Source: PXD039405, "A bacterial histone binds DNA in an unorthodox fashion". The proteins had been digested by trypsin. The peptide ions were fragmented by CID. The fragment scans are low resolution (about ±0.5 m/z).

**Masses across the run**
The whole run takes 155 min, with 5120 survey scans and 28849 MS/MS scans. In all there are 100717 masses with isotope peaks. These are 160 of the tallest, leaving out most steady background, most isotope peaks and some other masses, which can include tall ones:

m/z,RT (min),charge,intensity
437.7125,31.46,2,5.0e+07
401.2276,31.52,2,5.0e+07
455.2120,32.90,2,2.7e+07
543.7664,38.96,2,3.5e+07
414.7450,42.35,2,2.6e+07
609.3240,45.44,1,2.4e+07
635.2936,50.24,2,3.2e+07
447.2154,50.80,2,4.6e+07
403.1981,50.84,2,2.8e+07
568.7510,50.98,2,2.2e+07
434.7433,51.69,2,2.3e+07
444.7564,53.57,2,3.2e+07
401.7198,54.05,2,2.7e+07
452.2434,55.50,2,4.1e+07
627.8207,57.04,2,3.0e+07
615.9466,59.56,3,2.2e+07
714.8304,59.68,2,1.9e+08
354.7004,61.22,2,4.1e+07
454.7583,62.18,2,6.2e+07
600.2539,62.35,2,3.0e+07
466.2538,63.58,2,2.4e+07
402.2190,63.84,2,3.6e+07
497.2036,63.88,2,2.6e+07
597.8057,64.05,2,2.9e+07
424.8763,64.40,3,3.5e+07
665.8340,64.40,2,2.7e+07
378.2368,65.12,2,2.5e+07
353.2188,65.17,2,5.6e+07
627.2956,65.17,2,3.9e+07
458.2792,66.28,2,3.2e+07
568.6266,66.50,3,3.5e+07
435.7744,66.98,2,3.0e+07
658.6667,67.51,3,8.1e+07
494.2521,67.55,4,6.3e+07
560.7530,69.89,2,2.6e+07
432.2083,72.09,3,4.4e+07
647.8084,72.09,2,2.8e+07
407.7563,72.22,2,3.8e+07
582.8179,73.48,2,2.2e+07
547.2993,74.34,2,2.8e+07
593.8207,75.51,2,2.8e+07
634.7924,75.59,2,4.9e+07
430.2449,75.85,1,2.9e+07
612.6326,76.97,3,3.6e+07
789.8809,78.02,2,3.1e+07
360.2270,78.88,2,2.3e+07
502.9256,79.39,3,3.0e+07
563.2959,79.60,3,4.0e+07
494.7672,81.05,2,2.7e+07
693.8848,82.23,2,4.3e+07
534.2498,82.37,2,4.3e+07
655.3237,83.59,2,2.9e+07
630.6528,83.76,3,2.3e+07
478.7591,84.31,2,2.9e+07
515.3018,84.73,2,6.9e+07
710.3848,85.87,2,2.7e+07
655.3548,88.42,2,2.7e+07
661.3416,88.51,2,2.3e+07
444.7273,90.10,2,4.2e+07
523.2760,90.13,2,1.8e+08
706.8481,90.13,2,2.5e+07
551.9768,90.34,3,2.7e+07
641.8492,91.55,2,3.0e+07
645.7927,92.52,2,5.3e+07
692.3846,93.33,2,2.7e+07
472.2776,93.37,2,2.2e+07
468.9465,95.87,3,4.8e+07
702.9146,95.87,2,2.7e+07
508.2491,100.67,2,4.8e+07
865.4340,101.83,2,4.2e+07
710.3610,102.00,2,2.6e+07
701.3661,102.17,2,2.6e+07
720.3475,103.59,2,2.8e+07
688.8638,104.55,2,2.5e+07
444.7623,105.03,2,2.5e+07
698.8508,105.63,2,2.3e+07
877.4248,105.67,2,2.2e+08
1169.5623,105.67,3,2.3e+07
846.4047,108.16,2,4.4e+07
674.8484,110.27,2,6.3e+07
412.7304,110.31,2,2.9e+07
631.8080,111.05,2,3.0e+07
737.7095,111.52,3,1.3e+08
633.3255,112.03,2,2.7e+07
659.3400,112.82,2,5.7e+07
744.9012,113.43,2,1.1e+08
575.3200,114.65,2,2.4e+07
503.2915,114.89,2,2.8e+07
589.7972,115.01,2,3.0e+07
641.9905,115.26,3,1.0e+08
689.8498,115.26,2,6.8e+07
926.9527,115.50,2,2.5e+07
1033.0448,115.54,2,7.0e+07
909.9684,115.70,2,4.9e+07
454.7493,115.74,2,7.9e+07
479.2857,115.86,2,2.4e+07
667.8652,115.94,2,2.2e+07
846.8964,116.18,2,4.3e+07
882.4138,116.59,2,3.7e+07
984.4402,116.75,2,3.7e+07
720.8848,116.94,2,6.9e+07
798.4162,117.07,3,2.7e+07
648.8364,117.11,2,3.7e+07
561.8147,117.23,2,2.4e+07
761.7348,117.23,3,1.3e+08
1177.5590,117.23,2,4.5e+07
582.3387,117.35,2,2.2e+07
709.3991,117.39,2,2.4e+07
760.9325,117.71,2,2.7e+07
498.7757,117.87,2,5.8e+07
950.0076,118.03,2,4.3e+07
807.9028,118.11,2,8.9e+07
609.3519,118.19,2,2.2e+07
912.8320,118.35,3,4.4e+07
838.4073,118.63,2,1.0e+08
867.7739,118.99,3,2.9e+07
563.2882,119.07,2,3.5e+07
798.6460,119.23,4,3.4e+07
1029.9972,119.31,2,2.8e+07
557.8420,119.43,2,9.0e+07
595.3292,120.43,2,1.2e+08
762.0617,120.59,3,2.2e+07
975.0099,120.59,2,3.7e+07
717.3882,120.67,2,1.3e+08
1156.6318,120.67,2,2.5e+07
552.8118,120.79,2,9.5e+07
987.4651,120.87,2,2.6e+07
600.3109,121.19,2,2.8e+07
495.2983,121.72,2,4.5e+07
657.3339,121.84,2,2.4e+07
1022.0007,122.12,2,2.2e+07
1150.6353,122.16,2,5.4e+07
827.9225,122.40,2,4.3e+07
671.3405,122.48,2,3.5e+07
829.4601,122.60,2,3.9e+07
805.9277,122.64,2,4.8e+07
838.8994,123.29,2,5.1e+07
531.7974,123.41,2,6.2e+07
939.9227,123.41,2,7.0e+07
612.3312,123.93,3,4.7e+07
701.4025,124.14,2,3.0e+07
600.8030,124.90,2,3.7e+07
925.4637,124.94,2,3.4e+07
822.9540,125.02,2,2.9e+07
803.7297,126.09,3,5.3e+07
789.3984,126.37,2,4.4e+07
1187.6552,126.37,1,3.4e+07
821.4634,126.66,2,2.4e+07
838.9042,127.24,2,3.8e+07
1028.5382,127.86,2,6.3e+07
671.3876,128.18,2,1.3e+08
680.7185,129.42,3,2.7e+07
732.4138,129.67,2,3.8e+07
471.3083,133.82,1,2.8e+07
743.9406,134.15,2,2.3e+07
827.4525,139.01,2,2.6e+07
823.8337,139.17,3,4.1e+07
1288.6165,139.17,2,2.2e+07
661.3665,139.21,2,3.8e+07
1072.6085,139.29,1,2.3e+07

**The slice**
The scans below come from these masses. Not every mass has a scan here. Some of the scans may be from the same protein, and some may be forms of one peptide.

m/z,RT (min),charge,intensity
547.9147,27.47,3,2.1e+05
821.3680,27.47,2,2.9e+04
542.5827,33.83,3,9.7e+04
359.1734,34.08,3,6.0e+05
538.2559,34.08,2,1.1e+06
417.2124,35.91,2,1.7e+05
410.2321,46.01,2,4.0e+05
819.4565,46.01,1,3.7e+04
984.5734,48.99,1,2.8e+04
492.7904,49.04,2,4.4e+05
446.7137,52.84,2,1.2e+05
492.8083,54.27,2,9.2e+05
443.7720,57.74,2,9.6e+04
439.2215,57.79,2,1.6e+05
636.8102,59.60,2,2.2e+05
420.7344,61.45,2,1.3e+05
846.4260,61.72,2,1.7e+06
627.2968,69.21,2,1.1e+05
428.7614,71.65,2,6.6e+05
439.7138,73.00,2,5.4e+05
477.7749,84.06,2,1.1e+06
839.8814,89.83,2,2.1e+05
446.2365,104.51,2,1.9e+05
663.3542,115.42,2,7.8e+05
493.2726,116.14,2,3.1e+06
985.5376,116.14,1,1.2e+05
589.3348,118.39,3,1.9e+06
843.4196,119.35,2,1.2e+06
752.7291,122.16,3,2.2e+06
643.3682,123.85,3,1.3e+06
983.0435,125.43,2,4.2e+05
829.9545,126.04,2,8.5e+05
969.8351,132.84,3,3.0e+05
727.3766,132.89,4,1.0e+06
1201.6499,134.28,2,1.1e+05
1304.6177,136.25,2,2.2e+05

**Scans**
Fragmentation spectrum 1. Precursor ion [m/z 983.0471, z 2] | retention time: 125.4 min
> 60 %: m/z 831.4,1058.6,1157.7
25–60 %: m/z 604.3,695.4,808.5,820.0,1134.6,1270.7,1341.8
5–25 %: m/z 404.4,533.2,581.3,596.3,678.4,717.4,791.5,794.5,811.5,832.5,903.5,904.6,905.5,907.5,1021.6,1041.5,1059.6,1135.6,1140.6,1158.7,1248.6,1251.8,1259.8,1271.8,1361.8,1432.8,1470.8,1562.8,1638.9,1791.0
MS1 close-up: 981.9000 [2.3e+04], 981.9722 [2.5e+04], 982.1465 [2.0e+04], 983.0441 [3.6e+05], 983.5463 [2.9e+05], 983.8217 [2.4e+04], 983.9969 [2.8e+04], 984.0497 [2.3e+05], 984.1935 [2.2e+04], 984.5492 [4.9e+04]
Putative peptide: VINPAEAIVNLNLAEQTR, probability 99%
Source protein: RNA polymerase sigma factor SigA (rpoD, Q6MR57)
Assigned peaks: 404.4 [y3]; 533.2 [y4]; 596.3 [a6]; 604.3 [y5]; 678.4 [b7-NH3]; 695.4 [b7]; 717.4 [y6]; 791.5 [b8-NH3]; 808.5 [b8]; 820.0 [y15^2+]; 831.4 [y7]; 832.5 [y7 M+1]; 907.5 [b9]; 1021.6 [b10]; 1041.5 [y9-NH3]; 1058.6 [y9]; 1059.6 [y9 M+1]; 1134.6 [b11]; 1135.6 [b11 M+1]; 1140.6 [y10-NH3]; 1157.7 [y10]; 1158.7 [y10 M+1]; 1248.6 [b12]; 1270.7 [y11]; 1271.8 [y11 M+1]; 1341.8 [y12]; 1361.8 [b13]; 1432.8 [b14]; 1470.8 [y13]; 1638.9 [y15]; 1791.0 [b17]

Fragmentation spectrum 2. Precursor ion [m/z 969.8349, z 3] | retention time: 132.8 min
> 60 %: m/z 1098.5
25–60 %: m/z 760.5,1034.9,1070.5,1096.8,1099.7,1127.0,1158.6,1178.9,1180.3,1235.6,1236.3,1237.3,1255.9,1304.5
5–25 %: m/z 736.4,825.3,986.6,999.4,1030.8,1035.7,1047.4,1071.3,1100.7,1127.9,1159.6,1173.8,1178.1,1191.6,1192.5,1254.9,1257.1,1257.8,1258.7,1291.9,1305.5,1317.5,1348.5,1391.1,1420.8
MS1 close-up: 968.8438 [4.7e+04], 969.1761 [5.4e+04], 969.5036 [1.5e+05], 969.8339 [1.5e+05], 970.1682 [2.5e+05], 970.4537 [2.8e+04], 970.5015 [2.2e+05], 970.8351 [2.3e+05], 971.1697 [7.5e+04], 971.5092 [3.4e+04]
Putative peptide: WLHDYVDVTEFFQKPEVLAEALTR picked at isotope +1, probability 90%
Source protein: Phenylalanine--tRNA ligase beta subunit (pheT, Q6MMJ1)
Assigned peaks: 825.3 [y14^2+]; 1047.4 [y18^2+]; 1096.8 [y19^2+]; 1098.5 [y10]; 1099.7 [y10 M+1]; 1178.1 [y20^2+]; 1235.6 [y21^2+]; 1258.7 [b10]; 1304.5 [y22^2+]

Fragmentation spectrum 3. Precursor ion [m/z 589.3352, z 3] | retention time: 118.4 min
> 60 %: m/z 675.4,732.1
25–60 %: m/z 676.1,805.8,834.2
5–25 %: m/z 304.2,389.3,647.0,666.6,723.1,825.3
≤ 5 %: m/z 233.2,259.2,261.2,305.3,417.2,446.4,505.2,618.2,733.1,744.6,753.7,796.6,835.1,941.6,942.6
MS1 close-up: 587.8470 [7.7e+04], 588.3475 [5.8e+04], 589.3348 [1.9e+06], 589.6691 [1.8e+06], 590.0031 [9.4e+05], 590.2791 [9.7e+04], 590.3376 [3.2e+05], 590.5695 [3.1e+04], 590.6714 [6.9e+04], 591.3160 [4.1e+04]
Putative peptide: VGFIGTLHPLLLEDNK, probability 99%
Source protein: Phenylalanine--tRNA ligase beta subunit (pheT, Q6MMJ1)
Assigned peaks: 261.2 [y2]; 304.2 [b3]; 389.3 [a4]; 417.2 [b4]; 505.2 [y4]; 647.0 [y11^2+]; 666.6 [y12-H2O^2+]; 675.4 [y12^2+]; 723.1 [y13-H2O^2+]; 732.1 [y13^2+]; 753.7 [b14^2+]; 796.6 [y14-H2O^2+]; 805.8 [y14^2+]; 834.2 [y15^2+]; 941.6 [y8]; 942.6 [y8 M+1]

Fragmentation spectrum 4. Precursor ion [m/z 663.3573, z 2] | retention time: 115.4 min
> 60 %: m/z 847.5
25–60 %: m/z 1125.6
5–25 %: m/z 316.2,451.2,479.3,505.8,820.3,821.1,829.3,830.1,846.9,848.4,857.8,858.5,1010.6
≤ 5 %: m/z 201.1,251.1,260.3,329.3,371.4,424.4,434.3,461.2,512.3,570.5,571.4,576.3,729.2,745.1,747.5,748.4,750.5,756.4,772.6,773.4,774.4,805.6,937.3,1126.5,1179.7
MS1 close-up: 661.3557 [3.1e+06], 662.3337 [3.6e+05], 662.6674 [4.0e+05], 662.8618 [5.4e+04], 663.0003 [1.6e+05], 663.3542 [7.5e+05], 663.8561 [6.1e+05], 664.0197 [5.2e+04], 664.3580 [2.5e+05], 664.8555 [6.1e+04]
Putative peptide: SLDYPVVYELK, probability 99%
Source protein: Phenylalanine--tRNA ligase beta subunit (pheT, Q6MMJ1)
Assigned peaks: 201.1 [b2]; 260.3 [y2]; 316.2 [b3]; 371.4 [y3-H2O]; 424.4 [y7^2+]; 451.2 [a4]; 461.2 [b4-H2O]; 479.3 [b4]; 505.8 [y8^2+]; 576.3 [b5]; 750.5 [y6]; 756.4 [b7-H2O]; 774.4 [b7]; 847.5 [y7]; 848.4 [y7 M+1]; 1010.6 [y8]; 1125.6 [y9]; 1126.5 [y9 M+1]; 1179.7 [b10]

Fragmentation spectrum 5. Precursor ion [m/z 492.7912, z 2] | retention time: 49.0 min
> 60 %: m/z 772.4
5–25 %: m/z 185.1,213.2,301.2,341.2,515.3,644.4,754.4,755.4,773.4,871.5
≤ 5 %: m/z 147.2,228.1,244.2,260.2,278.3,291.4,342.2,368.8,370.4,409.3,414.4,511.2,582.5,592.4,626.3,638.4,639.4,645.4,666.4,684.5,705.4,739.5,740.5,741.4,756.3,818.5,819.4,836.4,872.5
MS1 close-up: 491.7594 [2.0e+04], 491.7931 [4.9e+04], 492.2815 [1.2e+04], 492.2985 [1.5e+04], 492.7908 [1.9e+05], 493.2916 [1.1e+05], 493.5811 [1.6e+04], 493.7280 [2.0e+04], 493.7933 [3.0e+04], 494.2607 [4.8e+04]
Putative peptide: IVQETIGPK, probability 99%
Source protein: Uncharacterized protein (Bd3355, Q6MI24)
Assigned peaks: 147.2 [y1]; 185.1 [a2]; 213.2 [b2]; 244.2 [y2]; 301.2 [y3]; 341.2 [b3]; 414.4 [y4]; 515.3 [y5]; 644.4 [y6]; 645.4 [y6 M+1]; 666.4 [b6-H2O]; 754.4 [y7-H2O]; 755.4 [y7-NH3]; 756.3 [y7-NH3 M+1]; 772.4 [y7]; 773.4 [y7 M+1]; 871.5 [y8]; 872.5 [y8 M+1]

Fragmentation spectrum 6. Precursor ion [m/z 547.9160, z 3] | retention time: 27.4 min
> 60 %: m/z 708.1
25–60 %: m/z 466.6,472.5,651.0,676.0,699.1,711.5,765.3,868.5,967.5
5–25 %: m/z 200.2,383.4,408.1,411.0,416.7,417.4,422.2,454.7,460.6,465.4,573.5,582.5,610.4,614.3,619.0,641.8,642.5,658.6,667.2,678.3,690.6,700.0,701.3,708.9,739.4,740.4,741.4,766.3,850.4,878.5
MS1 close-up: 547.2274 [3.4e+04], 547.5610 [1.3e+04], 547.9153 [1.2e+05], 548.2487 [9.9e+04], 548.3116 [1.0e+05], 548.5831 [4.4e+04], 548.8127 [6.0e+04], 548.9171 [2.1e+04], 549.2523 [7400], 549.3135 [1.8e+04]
Putative peptide: NLNHNFHSGNM(+15.99)QGR, probability 99%
Source protein: Phenylalanine--tRNA ligase beta subunit (pheT, Q6MMJ1)
Assigned peaks: 200.2 [a2]; 383.4 [y7^2+]; 472.5 [y12^3+]; 582.5 [y10^2+]; 641.8 [b11^2+ or y11-H2O^2+]; 651.0 [y11^2+]; 678.3 [y6]; 708.1 [y12^2+]; 765.3 [y7]; 766.3 [y7 M+1]

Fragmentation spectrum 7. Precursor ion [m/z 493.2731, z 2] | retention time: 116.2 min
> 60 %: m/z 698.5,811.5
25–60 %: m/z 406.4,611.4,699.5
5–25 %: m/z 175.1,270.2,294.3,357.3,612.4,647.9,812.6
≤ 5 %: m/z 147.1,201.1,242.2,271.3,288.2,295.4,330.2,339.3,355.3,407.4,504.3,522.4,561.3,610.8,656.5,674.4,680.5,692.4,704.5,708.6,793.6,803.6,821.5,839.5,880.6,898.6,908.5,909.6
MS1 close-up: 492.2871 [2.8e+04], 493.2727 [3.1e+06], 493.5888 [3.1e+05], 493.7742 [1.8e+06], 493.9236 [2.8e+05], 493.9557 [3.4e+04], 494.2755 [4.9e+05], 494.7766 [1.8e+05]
Putative peptide: SSLSFGLFK, probability 99%
Source protein: Phenylalanine--tRNA ligase beta subunit (pheT, Q6MMJ1)
Assigned peaks: 175.1 [b2]; 270.2 [b3-H2O]; 288.2 [b3]; 294.3 [y2]; 357.3 [b4-H2O]; 406.4 [y7^2+]; 504.3 [b5-H2O]; 561.3 [b6-H2O]; 611.4 [y5]; 612.4 [y5 M+1]; 674.4 [b7-H2O]; 680.5 [y6-H2O]; 692.4 [b7]; 698.5 [y6]; 699.5 [y6 M+1]; 793.6 [y7-H2O]; 811.5 [y7]; 812.6 [y7 M+1]; 821.5 [b8-H2O]; 839.5 [b8]; 880.6 [y8-H2O]; 898.6 [y8]

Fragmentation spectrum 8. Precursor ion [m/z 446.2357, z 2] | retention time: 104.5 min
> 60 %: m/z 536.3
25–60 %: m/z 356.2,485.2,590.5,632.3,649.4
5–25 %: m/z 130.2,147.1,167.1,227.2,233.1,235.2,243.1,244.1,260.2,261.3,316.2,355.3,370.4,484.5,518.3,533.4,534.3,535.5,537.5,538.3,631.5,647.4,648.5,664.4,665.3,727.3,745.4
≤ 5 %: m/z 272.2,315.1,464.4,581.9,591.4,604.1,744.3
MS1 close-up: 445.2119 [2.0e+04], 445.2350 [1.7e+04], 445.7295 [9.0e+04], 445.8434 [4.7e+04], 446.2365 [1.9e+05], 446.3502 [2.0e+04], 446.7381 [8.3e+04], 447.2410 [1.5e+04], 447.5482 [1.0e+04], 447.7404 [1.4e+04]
Putative peptide: QNLEM(+15.99)LK, probability 98%
Source protein: Uncharacterized protein (LIC_11138, Q72T83, Leptospira interrogans)
Assigned peaks: 130.2 [y1-NH3]; 147.1 [y1]; 243.1 [b2]; 260.2 [y2]; 316.2 [y5-H2O^2+]; 356.2 [b3]; 485.2 [b4]; 518.3 [y4-H2O]; 536.3 [y4]; 632.3 [b5]; 649.4 [y5]; 727.3 [b6-H2O]; 745.4 [b6]

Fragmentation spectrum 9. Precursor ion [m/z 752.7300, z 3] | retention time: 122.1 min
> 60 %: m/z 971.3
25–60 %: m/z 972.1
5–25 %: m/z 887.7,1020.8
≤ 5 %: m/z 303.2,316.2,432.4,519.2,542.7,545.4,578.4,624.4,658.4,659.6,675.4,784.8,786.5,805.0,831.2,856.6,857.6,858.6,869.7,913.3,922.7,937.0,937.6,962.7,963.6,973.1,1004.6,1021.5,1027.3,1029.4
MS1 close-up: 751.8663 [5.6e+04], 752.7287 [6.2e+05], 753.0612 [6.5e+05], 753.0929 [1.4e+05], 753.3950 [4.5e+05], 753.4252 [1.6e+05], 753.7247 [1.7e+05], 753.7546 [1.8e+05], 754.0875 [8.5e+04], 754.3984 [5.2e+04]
Putative peptide: SEVPEFLHQGQFAQLLVEGK, probability 99%
Source protein: Phenylalanine--tRNA ligase beta subunit (pheT, Q6MMJ1)
Assigned peaks: 786.5 [y7]; 856.6 [b15^2+]; 857.6 [y8]; 922.7 [y16^2+]; 971.3 [y17^2+]; 1020.8 [y18^2+]

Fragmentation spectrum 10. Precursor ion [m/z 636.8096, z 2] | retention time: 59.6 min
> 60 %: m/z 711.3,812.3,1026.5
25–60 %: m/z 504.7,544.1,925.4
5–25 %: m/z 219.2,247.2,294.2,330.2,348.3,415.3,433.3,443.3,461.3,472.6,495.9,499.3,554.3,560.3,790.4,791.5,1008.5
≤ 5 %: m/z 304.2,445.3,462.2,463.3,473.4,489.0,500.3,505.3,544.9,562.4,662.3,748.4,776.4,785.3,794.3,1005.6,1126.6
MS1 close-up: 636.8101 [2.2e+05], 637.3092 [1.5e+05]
Putative peptide: FVTLTSSNEM(+15.99)K, probability 99%
Source protein: Uncharacterized protein (Bd3355, Q6MI24)
Assigned peaks: 219.2 [a2]; 247.2 [b2]; 294.2 [y2]; 330.2 [b3-H2O]; 348.3 [b3]; 433.3 [a4]; 443.3 [b4-H2O]; 461.3 [b4]; 463.3 [y8^2+]; 504.7 [y9-H2O^2+]; 554.3 [y10-H2O^2+]; 562.4 [b5]; 711.3 [y6]; 794.3 [y7-H2O]; 812.3 [y7]; 925.4 [y8]; 1008.5 [y9-H2O]; 1026.5 [y9]; 1126.6 [b10]

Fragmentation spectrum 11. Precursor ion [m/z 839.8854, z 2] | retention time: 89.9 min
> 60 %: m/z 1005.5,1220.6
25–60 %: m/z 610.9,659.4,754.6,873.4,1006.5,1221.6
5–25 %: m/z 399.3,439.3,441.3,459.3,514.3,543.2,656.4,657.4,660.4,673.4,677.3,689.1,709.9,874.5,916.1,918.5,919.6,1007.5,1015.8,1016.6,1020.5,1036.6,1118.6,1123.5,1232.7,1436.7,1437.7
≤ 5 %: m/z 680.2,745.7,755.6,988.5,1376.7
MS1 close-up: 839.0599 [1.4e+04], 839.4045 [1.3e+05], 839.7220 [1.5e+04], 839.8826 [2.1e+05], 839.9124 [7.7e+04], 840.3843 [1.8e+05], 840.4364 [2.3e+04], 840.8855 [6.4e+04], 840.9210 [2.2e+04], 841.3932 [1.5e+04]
Putative peptide: IESEPSYVDGYYTR, probability 99%
Source protein: Uncharacterized protein (Bd3355, Q6MI24)
Assigned peaks: 439.3 [y3]; 441.3 [b4-H2O]; 459.3 [b4]; 610.9 [y10^2+]; 659.4 [y5]; 660.4 [y5 M+1]; 709.9 [y12-H2O^2+]; 873.4 [y7]; 874.5 [y7 M+1]; 1020.5 [b9]; 1036.6 [y8]; 1123.5 [y9]; 1220.6 [y10]; 1221.6 [y10 M+1]; 1436.7 [y12]; 1437.7 [y12 M+1]

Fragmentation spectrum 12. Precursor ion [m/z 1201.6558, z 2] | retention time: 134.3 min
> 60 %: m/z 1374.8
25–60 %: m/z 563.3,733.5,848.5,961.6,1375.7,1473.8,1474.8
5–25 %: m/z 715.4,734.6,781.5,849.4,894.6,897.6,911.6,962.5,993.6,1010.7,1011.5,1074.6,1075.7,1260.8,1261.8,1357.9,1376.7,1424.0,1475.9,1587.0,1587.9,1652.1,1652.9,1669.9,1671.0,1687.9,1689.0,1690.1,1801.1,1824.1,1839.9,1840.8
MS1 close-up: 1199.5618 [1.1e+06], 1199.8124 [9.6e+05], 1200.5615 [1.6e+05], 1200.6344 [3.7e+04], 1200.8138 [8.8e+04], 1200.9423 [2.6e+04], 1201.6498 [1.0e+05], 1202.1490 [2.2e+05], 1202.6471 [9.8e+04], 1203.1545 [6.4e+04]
Putative peptide: QEISGSLTLVNADIIDGISTSLR, probability 90%
Source protein: Uncharacterized protein (Bd3355, Q6MI24)
Assigned peaks: 563.3 [y5]; 715.4 [b7]; 733.5 [y7]; 734.6 [y7 M+1]; 848.5 [y8]; 849.4 [y8 M+1]; 911.6 [b9-H2O]; 961.6 [y9]; 962.5 [y9 M+1]; 1010.7 [b10-H2O]; 1074.6 [y10]; 1075.7 [y10 M+1]; 1260.8 [y12]; 1261.8 [y12 M+1]; 1357.9 [y13-NH3]; 1374.8 [y13]; 1375.7 [y13 M+1]; 1473.8 [y14]; 1474.8 [y14 M+1]; 1587.0 [y15]; 1587.9 [y15 M+1]; 1669.9 [b16]; 1671.0 [y16-NH3]; 1687.9 [y16]; 1689.0 [y16 M+1]; 1801.1 [y17]; 1839.9 [b18]; 1840.8 [b18 M+1]

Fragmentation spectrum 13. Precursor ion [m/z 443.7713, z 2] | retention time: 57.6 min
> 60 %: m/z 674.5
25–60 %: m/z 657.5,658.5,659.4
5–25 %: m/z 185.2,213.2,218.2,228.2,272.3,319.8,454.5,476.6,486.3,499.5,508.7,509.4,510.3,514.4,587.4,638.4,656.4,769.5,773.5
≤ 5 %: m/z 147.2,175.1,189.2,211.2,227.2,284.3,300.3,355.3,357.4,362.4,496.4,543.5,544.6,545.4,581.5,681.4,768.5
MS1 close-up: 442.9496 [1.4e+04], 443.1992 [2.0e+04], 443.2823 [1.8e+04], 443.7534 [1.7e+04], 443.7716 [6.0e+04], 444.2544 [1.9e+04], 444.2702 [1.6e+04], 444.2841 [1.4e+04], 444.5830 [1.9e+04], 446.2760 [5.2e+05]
Putative peptide: VLSTLTPR, probability 99%
Source protein: RNA polymerase sigma factor SigA (rpoD, Q6MR57)
Assigned peaks: 175.1 [y1]; 185.2 [a2]; 213.2 [b2]; 300.3 [b3]; 355.3 [y3-H2O]; 486.3 [y4]; 496.4 [b5-H2O]; 514.4 [b5]; 587.4 [y5]; 656.4 [y6-H2O]; 657.5 [y6-NH3]; 674.5 [y6]; 769.5 [y7-H2O]

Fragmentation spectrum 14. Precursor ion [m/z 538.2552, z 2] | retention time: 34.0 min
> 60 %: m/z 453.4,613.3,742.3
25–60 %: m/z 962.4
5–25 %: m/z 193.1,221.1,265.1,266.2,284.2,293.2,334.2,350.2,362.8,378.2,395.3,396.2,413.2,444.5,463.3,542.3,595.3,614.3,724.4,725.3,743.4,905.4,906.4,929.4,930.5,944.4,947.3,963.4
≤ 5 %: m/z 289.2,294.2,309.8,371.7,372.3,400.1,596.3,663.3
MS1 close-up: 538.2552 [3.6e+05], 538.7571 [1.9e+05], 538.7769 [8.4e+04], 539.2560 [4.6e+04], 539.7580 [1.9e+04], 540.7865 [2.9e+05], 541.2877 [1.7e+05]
Putative peptide: LGYEAEEHK, probability 99%
Source protein: Phenylalanine--tRNA ligase beta subunit (pheT, Q6MMJ1)
Assigned peaks: 266.2 [y2-H2O]; 284.2 [y2]; 334.2 [b3]; 362.8 [y6-H2O^2+]; 371.7 [y6^2+]; 395.3 [y3-H2O]; 413.2 [y3]; 453.4 [y7^2+]; 463.3 [b4]; 542.3 [y4]; 595.3 [y5-H2O]; 613.3 [y5]; 614.3 [y5 M+1]; 663.3 [b6]; 724.4 [y6-H2O]; 742.3 [y6]; 743.4 [y6 M+1]; 905.4 [y7]; 906.4 [y7 M+1]; 929.4 [b8]; 930.5 [b8 M+1]; 944.4 [y8-H2O]; 962.4 [y8]; 963.4 [y8 M+1]

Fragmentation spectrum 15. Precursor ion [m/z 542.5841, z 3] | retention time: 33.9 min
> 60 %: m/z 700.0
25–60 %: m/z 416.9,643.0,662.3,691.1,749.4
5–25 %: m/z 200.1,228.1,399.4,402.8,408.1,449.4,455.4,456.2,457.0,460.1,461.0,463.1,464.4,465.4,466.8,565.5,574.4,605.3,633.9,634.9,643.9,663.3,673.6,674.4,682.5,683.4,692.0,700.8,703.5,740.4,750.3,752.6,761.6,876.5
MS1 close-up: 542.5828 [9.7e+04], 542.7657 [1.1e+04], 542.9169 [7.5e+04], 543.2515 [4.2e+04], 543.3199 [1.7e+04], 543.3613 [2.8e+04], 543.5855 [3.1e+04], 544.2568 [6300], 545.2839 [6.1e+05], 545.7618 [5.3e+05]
Relative to scan 6, the neutral mass is about 16.00 Da lighter. Moved by the same mass, divided by the ion's charge: that scan's y6 to 662.3, y7 to 749.4, y10^2+ to 574.4, y11^2+ to 643.0, y12^2+ to 700.0.
Putative peptide: NLNHNFHSGNMQGR, probability 99%
Source protein: Phenylalanine--tRNA ligase beta subunit (pheT, Q6MMJ1)
Assigned peaks: 200.1 [a2]; 228.1 [b2]; 574.4 [y10^2+]; 605.3 [y5]; 633.9 [b11^2+ or y11-H2O^2+]; 643.0 [y11^2+]; 662.3 [y6]; 663.3 [y6 M+1]; 691.1 [y12-H2O^2+]; 700.0 [y12^2+]; 740.4 [b6]; 749.4 [y7]; 750.3 [y7 M+1]

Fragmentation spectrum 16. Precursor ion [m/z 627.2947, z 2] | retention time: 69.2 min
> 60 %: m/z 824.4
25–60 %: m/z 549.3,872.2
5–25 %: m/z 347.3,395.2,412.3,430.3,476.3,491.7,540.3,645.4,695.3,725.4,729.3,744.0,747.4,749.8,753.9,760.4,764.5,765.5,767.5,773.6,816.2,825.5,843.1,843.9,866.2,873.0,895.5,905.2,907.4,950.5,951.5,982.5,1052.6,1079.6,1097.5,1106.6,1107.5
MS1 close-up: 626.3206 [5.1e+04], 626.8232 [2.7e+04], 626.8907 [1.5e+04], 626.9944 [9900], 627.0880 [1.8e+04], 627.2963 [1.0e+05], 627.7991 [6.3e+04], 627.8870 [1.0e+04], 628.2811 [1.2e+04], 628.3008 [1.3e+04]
Putative peptide: GVDSAGM(+15.99)LC(+57.02)SLK, probability 99%
Source protein: Phenylalanine--tRNA ligase beta subunit (pheT, Q6MMJ1)
Assigned peaks: 347.3 [y3]; 412.3 [b5-H2O]; 430.3 [b5]; 540.3 [y10-H2O^2+]; 549.3 [y10^2+]; 729.3 [b8-H2O]; 747.4 [b8]; 767.5 [y6]; 824.4 [y7]; 825.5 [y7 M+1]; 895.5 [y8]; 907.4 [b9]; 982.5 [y9]; 1097.5 [y10]; 1107.5 [b11]

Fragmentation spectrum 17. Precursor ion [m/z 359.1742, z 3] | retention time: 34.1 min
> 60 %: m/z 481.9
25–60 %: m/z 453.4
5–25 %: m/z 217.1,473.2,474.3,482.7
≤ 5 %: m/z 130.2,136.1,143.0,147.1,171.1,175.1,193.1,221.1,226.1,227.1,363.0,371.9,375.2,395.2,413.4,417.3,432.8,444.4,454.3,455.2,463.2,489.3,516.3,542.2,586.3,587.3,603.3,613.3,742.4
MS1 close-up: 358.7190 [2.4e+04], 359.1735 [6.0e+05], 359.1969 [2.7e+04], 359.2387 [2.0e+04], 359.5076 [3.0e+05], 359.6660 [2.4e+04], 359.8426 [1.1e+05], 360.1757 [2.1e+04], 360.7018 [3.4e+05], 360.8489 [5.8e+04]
The same neutral mass as scan 14, at another charge and at about the same time. The peaks in common include scan 14's b4, y4, y5, y6 and y7^2+.
Putative peptide: LGYEAEEHK, probability 99%
Source protein: Phenylalanine--tRNA ligase beta subunit (pheT, Q6MMJ1)
Assigned peaks: 453.4 [y7^2+]; 463.2 [b4]; 473.2 [y8-NH3^2+ or y8-H2O^2+]; 481.9 [y8^2+]; 542.2 [y4]; 613.3 [y5]; 742.4 [y6]

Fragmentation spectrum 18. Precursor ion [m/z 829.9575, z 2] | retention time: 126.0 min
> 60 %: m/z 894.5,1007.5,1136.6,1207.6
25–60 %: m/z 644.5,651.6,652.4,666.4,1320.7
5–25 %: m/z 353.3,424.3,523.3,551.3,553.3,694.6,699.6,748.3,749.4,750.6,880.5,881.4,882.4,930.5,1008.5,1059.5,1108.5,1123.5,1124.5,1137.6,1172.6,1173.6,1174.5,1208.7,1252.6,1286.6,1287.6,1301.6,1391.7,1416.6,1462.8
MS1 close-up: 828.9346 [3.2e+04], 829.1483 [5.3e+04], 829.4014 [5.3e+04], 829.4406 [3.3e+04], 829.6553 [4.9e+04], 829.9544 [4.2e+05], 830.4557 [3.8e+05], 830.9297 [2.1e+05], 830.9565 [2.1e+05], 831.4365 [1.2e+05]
Putative peptide: VPAALAELDLDQLYK, probability 99%
Source protein: Phenylalanine--tRNA ligase beta subunit (pheT, Q6MMJ1)
Assigned peaks: 424.3 [a5]; 523.3 [b6]; 551.3 [y4]; 652.4 [b7]; 666.4 [y5]; 880.5 [b9]; 894.5 [y7]; 1007.5 [y8]; 1008.5 [y8 M+1]; 1108.5 [b11]; 1136.6 [y9]; 1137.6 [y9 M+1]; 1207.6 [y10]; 1208.7 [y10 M+1]; 1320.7 [y11]; 1391.7 [y12]; 1462.8 [y13]

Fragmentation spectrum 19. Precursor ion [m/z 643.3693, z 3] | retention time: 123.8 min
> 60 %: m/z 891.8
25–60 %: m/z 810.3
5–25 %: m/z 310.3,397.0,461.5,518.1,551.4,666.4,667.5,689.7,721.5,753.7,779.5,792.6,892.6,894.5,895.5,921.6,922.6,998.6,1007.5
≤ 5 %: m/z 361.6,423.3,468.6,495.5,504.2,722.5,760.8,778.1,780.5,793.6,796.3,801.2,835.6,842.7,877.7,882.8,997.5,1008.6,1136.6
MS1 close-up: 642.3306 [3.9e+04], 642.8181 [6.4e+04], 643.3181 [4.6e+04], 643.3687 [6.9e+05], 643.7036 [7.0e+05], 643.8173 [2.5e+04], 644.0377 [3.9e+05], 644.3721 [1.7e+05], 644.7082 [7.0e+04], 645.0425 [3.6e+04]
Compared with scan 18, this peptide measures about 269.19 Da heavier. Recurring here: scan 18's y4, y5, y7, y8 and y9. Shifted by that mass: scan 18's b6 to 792.6 (b8 here), b7 to 921.6 (b9 here).
Putative peptide: IRVPAALAELDLDQLYK, probability 99%
Source protein: Phenylalanine--tRNA ligase beta subunit (pheT, Q6MMJ1)
Assigned peaks: 310.3 [y2]; 397.0 [b8^2+]; 423.3 [y3]; 461.5 [b9^2+]; 495.5 [y8-H2O^2+]; 518.1 [b10^2+]; 551.4 [y4]; 666.4 [y5]; 667.5 [y5 M+1]; 689.7 [b13^2+]; 721.5 [b7]; 722.5 [b7 M+1]; 753.7 [b14^2+]; 779.5 [y6]; 792.6 [b8]; 793.6 [b8 M+1]; 810.3 [b15^2+]; 891.8 [b16^2+]; 894.5 [y7]; 895.5 [y7 M+1]; 921.6 [b9]; 922.6 [b9 M+1]; 1007.5 [y8]; 1008.6 [y8 M+1]; 1136.6 [y9]

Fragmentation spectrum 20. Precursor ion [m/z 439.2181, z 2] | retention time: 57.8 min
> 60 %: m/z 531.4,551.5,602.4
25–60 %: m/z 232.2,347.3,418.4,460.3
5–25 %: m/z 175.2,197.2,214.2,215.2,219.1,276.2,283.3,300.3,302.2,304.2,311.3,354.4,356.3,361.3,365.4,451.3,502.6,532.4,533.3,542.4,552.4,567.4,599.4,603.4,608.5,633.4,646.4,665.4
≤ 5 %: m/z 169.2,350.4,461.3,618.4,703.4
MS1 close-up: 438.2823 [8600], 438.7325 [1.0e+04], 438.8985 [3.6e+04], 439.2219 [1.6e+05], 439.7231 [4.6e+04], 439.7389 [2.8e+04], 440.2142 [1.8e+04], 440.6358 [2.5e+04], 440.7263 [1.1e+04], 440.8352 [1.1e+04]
Putative peptide: AGM(+15.99)AIWGR, probability 90%
Source protein: Phenylalanine--tRNA ligase beta subunit (pheT, Q6MMJ1)
Assigned peaks: 175.2 [y1]; 214.2 [y2-H2O]; 232.2 [y2]; 276.2 [b3]; 347.3 [b4]; 418.4 [y3]; 460.3 [b5]; 461.3 [b5 M+1]; 531.4 [y4]; 532.4 [y4 M+1]; 602.4 [y5]; 603.4 [y5 M+1]; 618.4 [a6]; 646.4 [b6]; 703.4 [b7]

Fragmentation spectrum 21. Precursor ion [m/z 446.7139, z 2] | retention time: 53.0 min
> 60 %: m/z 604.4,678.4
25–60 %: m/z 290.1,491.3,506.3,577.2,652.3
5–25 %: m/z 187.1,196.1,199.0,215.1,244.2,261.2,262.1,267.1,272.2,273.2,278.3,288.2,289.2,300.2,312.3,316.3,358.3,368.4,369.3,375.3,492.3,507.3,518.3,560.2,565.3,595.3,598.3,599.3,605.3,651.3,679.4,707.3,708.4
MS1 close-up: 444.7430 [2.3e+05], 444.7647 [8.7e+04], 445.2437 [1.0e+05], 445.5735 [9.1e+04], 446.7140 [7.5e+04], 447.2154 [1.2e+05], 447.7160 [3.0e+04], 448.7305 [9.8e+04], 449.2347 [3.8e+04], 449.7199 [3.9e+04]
Putative peptide: DVTAMAER, probability 98%
Source protein: RNA polymerase sigma factor SigA (rpoD, Q6MR57)
Assigned peaks: 187.1 [a2]; 215.1 [b2]; 288.2 [a3]; 289.2 [y5^2+]; 316.3 [b3]; 358.3 [y3-NH3]; 369.3 [b4-H2O]; 375.3 [y3]; 506.3 [y4]; 507.3 [y4 M+1]; 518.3 [b5]; 577.2 [y5]; 678.4 [y6]; 679.4 [y6 M+1]

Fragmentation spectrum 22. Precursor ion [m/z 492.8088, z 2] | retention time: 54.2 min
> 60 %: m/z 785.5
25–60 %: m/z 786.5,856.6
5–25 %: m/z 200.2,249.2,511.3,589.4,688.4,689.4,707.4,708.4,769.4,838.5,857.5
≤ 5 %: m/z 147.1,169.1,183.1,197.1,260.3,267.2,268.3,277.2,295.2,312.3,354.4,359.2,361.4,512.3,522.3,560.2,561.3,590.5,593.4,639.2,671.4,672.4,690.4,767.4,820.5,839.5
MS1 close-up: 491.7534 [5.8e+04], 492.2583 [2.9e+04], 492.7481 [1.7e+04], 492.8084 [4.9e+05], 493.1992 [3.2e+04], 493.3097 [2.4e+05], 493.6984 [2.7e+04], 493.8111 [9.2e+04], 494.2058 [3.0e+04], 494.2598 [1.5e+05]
Putative peptide: KAPVDITIK, probability 99%
Source protein: Phenylalanine--tRNA ligase beta subunit (pheT, Q6MMJ1)
Assigned peaks: 147.1 [y1]; 183.1 [b2-NH3]; 200.2 [b2]; 260.3 [y2]; 295.2 [y5^2+]; 361.4 [y3]; 511.3 [b5]; 512.3 [b5 M+1]; 589.4 [y5]; 590.5 [y5 M+1]; 671.4 [y6-NH3]; 688.4 [y6]; 689.4 [y6 M+1]; 707.4 [b7-H2O]; 767.4 [y7-H2O]; 785.5 [y7]; 786.5 [y7 M+1]; 820.5 [b8-H2O]; 856.6 [y8]; 857.5 [y8 M+1]

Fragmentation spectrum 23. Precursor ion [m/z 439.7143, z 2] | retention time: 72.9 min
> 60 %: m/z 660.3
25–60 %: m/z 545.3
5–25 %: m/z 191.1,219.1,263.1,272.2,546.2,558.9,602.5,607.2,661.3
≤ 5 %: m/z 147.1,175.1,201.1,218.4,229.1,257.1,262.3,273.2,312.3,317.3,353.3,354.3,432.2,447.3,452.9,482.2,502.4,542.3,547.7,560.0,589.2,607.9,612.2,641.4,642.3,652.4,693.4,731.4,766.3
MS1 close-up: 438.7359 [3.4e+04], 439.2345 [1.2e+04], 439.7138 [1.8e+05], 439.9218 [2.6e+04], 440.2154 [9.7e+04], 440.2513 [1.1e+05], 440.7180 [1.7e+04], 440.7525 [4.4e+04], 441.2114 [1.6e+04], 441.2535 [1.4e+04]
Putative peptide: AFDLC(+57.02)PR, probability 99%
Source protein: Phenylalanine--tRNA ligase beta subunit (pheT, Q6MMJ1)
Assigned peaks: 175.1 [y1]; 191.1 [a2]; 219.1 [b2]; 272.2 [y2]; 432.2 [y3]; 447.3 [b4]; 545.3 [y4]; 546.2 [y4 M+1]; 607.2 [b5]; 642.3 [y5-H2O]; 660.3 [y5]; 661.3 [y5 M+1]

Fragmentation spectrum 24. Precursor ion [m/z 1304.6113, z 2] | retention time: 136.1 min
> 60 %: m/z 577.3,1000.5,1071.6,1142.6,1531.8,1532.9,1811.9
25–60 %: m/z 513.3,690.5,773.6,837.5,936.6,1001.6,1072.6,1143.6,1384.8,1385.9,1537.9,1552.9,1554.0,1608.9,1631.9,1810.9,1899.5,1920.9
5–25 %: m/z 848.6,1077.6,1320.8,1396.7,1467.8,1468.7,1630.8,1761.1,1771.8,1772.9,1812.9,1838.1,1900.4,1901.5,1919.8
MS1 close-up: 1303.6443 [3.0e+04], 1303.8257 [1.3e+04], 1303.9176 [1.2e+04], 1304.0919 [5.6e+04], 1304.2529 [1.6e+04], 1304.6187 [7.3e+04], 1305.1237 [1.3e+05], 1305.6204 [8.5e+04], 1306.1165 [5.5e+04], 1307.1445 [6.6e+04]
Putative peptide: NSGVSDSTTEVFLEAAYFLPM(+15.99)SAR, probability 90%
Source protein: Phenylalanine--tRNA ligase beta subunit (pheT, Q6MMJ1)
Assigned peaks: 577.3 [y5]; 690.5 [y6]; 837.5 [y7]; 1000.5 [y8]; 1001.6 [y8 M+1]; 1071.6 [y9]; 1072.6 [y9 M+1]; 1077.6 [b11]; 1142.6 [y10]; 1143.6 [y10 M+1]; 1320.8 [b13-NH3]; 1384.8 [y12]; 1385.9 [y12 M+1]; 1531.8 [y13]; 1532.9 [y13 M+1]; 1608.9 [b16]; 1630.8 [y14]; 1771.8 [b17]; 1772.9 [b17 M+1]

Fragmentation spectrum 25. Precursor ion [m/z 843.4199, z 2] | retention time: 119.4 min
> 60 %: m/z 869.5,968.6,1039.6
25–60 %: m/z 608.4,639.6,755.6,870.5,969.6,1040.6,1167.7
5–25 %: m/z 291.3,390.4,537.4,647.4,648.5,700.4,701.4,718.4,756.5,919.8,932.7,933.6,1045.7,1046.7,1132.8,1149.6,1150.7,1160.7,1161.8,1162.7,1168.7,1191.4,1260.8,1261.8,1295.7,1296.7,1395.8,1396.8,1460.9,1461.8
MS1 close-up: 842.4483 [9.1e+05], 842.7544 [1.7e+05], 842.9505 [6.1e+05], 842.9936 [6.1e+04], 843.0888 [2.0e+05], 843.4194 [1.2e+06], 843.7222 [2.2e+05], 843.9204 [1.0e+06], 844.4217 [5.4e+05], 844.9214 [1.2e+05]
Putative peptide: GEGFQQAVNFAFVGSK, probability 99%
Source protein: Phenylalanine--tRNA ligase beta subunit (pheT, Q6MMJ1)
Assigned peaks: 291.3 [y3]; 390.4 [y4]; 537.4 [y5]; 608.4 [y6]; 639.6 [y12-H2O^2+]; 647.4 [b6]; 700.4 [b7-H2O]; 701.4 [b7-NH3]; 718.4 [b7]; 755.6 [y7]; 756.5 [y7 M+1]; 869.5 [y8]; 870.5 [y8 M+1]; 968.6 [y9]; 969.6 [y9 M+1]; 1039.6 [y10]; 1040.6 [y10 M+1]; 1149.6 [b11]; 1150.7 [y11-NH3]; 1167.7 [y11]; 1168.7 [y11 M+1]; 1295.7 [y12]; 1296.7 [b12]; 1395.8 [b13]; 1396.8 [b13 M+1]

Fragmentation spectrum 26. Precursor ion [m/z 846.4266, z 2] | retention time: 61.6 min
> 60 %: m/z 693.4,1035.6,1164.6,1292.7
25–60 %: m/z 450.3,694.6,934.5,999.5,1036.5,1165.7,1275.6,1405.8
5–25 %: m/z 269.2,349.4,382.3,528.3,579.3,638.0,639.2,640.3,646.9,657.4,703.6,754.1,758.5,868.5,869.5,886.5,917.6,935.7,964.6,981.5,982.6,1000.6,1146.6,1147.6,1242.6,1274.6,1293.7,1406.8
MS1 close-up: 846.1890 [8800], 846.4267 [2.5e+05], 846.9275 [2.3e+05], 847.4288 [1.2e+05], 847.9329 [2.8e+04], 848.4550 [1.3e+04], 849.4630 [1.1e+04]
Putative peptide: NATLQETQINETTTK, probability 99%
Source protein: Phenylalanine--tRNA ligase beta subunit (pheT, Q6MMJ1)
Assigned peaks: 269.2 [b3-H2O]; 349.4 [y3]; 382.3 [b4-H2O]; 450.3 [y4]; 528.3 [b5]; 579.3 [y5]; 638.0 [y11-H2O^2+]; 646.9 [y11^2+]; 657.4 [b6]; 693.4 [y6]; 703.6 [y12^2+]; 754.1 [y13^2+]; 758.5 [b7]; 868.5 [b8-H2O]; 869.5 [b8-NH3]; 886.5 [b8]; 917.6 [y8-NH3]; 934.5 [y8]; 935.7 [y8 M+1]; 981.5 [b9-H2O]; 982.6 [b9-NH3]; 999.5 [b9]; 1000.6 [b9 M+1]; 1035.6 [y9]; 1036.5 [y9 M+1]; 1146.6 [y10-H2O]; 1164.6 [y10]; 1165.7 [y10 M+1]; 1242.6 [b11]; 1274.6 [y11-H2O]; 1275.6 [y11-NH3]; 1292.7 [y11]; 1293.7 [y11 M+1]; 1405.8 [y12]; 1406.8 [y12 M+1]

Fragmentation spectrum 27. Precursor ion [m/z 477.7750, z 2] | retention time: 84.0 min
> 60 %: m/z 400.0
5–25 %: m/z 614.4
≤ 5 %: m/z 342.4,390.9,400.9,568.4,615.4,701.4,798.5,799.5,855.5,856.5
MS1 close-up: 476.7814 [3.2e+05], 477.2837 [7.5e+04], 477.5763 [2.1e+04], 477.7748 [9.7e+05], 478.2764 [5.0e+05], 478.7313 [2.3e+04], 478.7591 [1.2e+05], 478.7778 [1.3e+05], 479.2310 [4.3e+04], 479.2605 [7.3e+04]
Putative peptide: VGPSPAWLK, probability 99%
Source protein: Phenylalanine--tRNA ligase beta subunit (pheT, Q6MMJ1)
Assigned peaks: 342.4 [y6-H2O^2+]; 390.9 [y7-H2O^2+]; 400.0 [y7^2+]; 614.4 [y5]; 615.4 [y5 M+1]; 798.5 [y7]; 799.5 [y7 M+1]; 855.5 [y8]; 856.5 [y8 M+1]

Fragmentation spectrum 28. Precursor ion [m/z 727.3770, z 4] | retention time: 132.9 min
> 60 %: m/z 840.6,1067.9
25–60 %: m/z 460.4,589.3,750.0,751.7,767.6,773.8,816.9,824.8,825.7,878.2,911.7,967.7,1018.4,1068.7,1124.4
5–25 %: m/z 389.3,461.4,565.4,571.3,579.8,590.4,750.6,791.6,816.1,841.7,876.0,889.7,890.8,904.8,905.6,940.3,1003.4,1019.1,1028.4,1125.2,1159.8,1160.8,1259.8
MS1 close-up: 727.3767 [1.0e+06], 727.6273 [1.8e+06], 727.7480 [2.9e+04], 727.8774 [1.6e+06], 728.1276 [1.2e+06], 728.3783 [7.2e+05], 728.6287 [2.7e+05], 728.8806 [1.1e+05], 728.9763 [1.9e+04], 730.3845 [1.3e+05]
Putative peptide: WLHDYVDVTEFFQKPEVLAEALTR, probability 99%
Source protein: Phenylalanine--tRNA ligase beta subunit (pheT, Q6MMJ1)
Assigned peaks: 389.3 [y3]; 460.4 [y4]; 461.4 [y4 M+1]; 565.4 [b9^2+]; 571.3 [y5-H2O]; 589.3 [y5]; 590.4 [y5 M+1]; 750.0 [b18^3+]; 751.7 [y13^2+]; 773.8 [b19^3+ or y7]; 816.1 [y14-H2O^2+]; 878.2 [b22^3+]; 889.7 [y15^2+]; 911.7 [b23^3+]; 940.3 [y16^2+]; 1018.4 [b16^2+]; 1028.4 [b8]; 1067.9 [b17^2+]; 1124.4 [b18^2+]; 1159.8 [b19^2+]; 1259.8 [b21^2+]

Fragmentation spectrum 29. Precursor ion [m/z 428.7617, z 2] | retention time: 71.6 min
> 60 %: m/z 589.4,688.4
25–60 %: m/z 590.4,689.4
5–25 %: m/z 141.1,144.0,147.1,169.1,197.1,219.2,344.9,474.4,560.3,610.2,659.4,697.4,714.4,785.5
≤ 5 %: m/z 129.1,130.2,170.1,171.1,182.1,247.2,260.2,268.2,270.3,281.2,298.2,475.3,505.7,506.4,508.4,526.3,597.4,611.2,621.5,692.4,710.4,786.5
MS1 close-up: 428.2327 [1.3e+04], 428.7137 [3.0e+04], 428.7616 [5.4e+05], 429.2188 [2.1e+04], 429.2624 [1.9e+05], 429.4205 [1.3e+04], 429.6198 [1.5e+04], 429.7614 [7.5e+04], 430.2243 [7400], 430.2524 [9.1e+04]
Against scan 22, the neutral mass is about 128.09 Da lighter. Shared peaks include scan 22's y1, y2, y5, y6 and y7.
Putative peptide: APVDITIK, probability 99%
Source protein: Phenylalanine--tRNA ligase beta subunit (pheT, Q6MMJ1)
Assigned peaks: 129.1 [y1-H2O]; 141.1 [a2]; 147.1 [y1]; 169.1 [b2]; 260.2 [y2]; 268.2 [b3]; 344.9 [y6^2+]; 474.4 [y4]; 475.3 [y4 M+1]; 589.4 [y5]; 590.4 [y5 M+1]; 597.4 [b6]; 688.4 [y6]; 689.4 [y6 M+1]; 692.4 [b7-H2O]; 710.4 [b7]; 785.5 [y7]; 786.5 [y7 M+1]

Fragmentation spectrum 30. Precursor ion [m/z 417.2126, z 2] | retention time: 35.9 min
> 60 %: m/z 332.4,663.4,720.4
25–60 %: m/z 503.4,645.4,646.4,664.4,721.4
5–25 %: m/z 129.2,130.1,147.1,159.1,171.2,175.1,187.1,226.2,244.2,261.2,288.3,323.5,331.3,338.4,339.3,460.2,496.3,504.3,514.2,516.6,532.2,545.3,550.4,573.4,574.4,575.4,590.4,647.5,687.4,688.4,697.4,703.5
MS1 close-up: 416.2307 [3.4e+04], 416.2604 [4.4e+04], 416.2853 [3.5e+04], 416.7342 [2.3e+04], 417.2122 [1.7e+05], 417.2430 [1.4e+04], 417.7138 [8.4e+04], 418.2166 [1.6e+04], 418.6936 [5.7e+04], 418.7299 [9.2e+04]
Putative peptide: LGC(+57.02)EINK, probability 99%
Source protein: Phenylalanine--tRNA ligase beta subunit (pheT, Q6MMJ1)
Assigned peaks: 129.2 [y1-H2O]; 147.1 [y1]; 171.2 [b2]; 244.2 [y2-NH3]; 261.2 [y2]; 331.3 [b3]; 332.4 [y5^2+]; 460.2 [b4]; 503.4 [y4]; 504.3 [y4 M+1]; 573.4 [b5]; 663.4 [y5]; 664.4 [y5 M+1]; 687.4 [b6]; 720.4 [y6]; 721.4 [y6 M+1]

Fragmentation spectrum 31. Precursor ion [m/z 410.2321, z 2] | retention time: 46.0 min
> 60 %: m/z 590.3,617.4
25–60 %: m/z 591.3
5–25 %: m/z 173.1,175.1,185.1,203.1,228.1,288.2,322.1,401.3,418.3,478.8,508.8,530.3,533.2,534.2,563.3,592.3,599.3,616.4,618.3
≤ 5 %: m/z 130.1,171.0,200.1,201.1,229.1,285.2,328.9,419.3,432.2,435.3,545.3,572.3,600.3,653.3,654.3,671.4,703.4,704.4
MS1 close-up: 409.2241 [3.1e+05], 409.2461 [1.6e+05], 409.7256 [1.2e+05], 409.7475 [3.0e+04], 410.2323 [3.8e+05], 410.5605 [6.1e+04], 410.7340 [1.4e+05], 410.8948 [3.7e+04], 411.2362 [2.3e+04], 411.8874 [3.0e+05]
Putative peptide: TTSELLR, probability 99%
Source protein: Phenylalanine--tRNA ligase beta subunit (pheT, Q6MMJ1)
Assigned peaks: 175.1 [y1 or a2]; 185.1 [b2-H2O]; 203.1 [b2]; 288.2 [y2]; 401.3 [y3]; 530.3 [y4]; 599.3 [y5-H2O]; 617.4 [y5]; 618.3 [y5 M+1]

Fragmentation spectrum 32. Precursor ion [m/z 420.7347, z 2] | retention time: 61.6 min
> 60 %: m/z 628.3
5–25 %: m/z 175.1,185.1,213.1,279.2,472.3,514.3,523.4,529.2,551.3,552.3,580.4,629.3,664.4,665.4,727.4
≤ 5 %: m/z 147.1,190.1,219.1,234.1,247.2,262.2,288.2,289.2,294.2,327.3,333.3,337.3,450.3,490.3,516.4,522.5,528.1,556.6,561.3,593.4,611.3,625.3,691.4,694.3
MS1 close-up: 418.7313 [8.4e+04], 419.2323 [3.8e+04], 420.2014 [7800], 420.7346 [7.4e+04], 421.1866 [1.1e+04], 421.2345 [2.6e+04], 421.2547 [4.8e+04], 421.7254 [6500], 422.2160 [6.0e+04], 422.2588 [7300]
Putative peptide: IVNGYFK, probability 98%
Source protein: Uncharacterized protein (Bd3355, Q6MI24)
Assigned peaks: 147.1 [y1]; 185.1 [a2]; 213.1 [b2]; 294.2 [y2]; 327.3 [b3]; 514.3 [y4]; 529.2 [b5-H2O]; 611.3 [y5-NH3]; 628.3 [y5]; 629.3 [y5 M+1]; 694.3 [b6]; 727.4 [y6]

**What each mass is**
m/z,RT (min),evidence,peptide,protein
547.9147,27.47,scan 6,NLNHNFHSGNM(+15.99)QGR,pheT
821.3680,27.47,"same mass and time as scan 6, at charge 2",NLNHNFHSGNM(+15.99)QGR,pheT
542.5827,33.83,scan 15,NLNHNFHSGNMQGR,pheT
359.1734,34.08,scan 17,LGYEAEEHK,pheT
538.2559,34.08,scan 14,LGYEAEEHK,pheT
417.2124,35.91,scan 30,LGC(+57.02)EINK,pheT
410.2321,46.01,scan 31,TTSELLR,pheT
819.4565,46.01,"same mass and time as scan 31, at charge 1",TTSELLR,pheT
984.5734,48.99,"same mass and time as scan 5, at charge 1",IVQETIGPK,Uncharacterized protein (Q6MI24)
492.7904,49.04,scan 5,IVQETIGPK,Uncharacterized protein (Q6MI24)
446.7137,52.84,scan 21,DVTAMAER,rpoD
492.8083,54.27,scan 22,KAPVDITIK,pheT
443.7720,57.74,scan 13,VLSTLTPR,rpoD
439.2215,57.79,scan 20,AGM(+15.99)AIWGR,pheT
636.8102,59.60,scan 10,FVTLTSSNEM(+15.99)K,Uncharacterized protein (Q6MI24)
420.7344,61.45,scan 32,IVNGYFK,Uncharacterized protein (Q6MI24)
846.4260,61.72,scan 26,NATLQETQINETTTK,pheT
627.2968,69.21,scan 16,GVDSAGM(+15.99)LC(+57.02)SLK,pheT
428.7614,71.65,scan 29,APVDITIK,pheT
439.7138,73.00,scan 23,AFDLC(+57.02)PR,pheT
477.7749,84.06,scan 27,VGPSPAWLK,pheT
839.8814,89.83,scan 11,IESEPSYVDGYYTR,Uncharacterized protein (Q6MI24)
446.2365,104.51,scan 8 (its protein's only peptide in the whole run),QNLEM(+15.99)LK,Uncharacterized protein (Q72T83) (rests on one peptide)
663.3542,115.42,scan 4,SLDYPVVYELK,pheT
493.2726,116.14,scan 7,SSLSFGLFK,pheT
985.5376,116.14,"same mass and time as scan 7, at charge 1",SSLSFGLFK,pheT
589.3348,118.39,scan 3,VGFIGTLHPLLLEDNK,pheT
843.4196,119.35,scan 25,GEGFQQAVNFAFVGSK,pheT
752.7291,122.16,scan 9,SEVPEFLHQGQFAQLLVEGK,pheT
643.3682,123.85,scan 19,IRVPAALAELDLDQLYK,pheT
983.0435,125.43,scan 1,VINPAEAIVNLNLAEQTR,rpoD
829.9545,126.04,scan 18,VPAALAELDLDQLYK,pheT
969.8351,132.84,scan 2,WLHDYVDVTEFFQKPEVLAEALTR picked at isotope +1,pheT
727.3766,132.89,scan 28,WLHDYVDVTEFFQKPEVLAEALTR,pheT
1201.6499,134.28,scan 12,QEISGSLTLVNADIIDGISTSLR,Uncharacterized protein (Q6MI24)
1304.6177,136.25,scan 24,NSGVSDSTTEVFLEAAYFLPM(+15.99)SAR,pheT

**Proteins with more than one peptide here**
- Scans 1, 13 and 21: 3 peptides of RNA polymerase sigma factor SigA (rpoD, Q6MR57). These scans cover residues 294-301, 524-541 and 543-550 of its 609 residues.
- Scans 2, 3, 4, 6, 7, 9, 14, 15, 16, 17, 18, 19, 20, 22, 23, 24, 25, 26, 27, 28, 29, 30 and 31: 20 peptides of Phenylalanine--tRNA ligase beta subunit (pheT, Q6MMJ1). These scans cover residues 7-30, 115-126, 214-220, 231-239, 326-349, 407-415, 421-429, 437-443, 501-523, 562-584, 606-613, 621-631, 655-674, 676-708 and 785-799 of its 813 residues.
- Scans 5, 10, 11, 12 and 32: 5 peptides of Uncharacterized protein (Bd3355, Q6MI24). These scans cover residues 47-69, 72-85, 421-431, 446-454 and 471-477 of its 657 residues.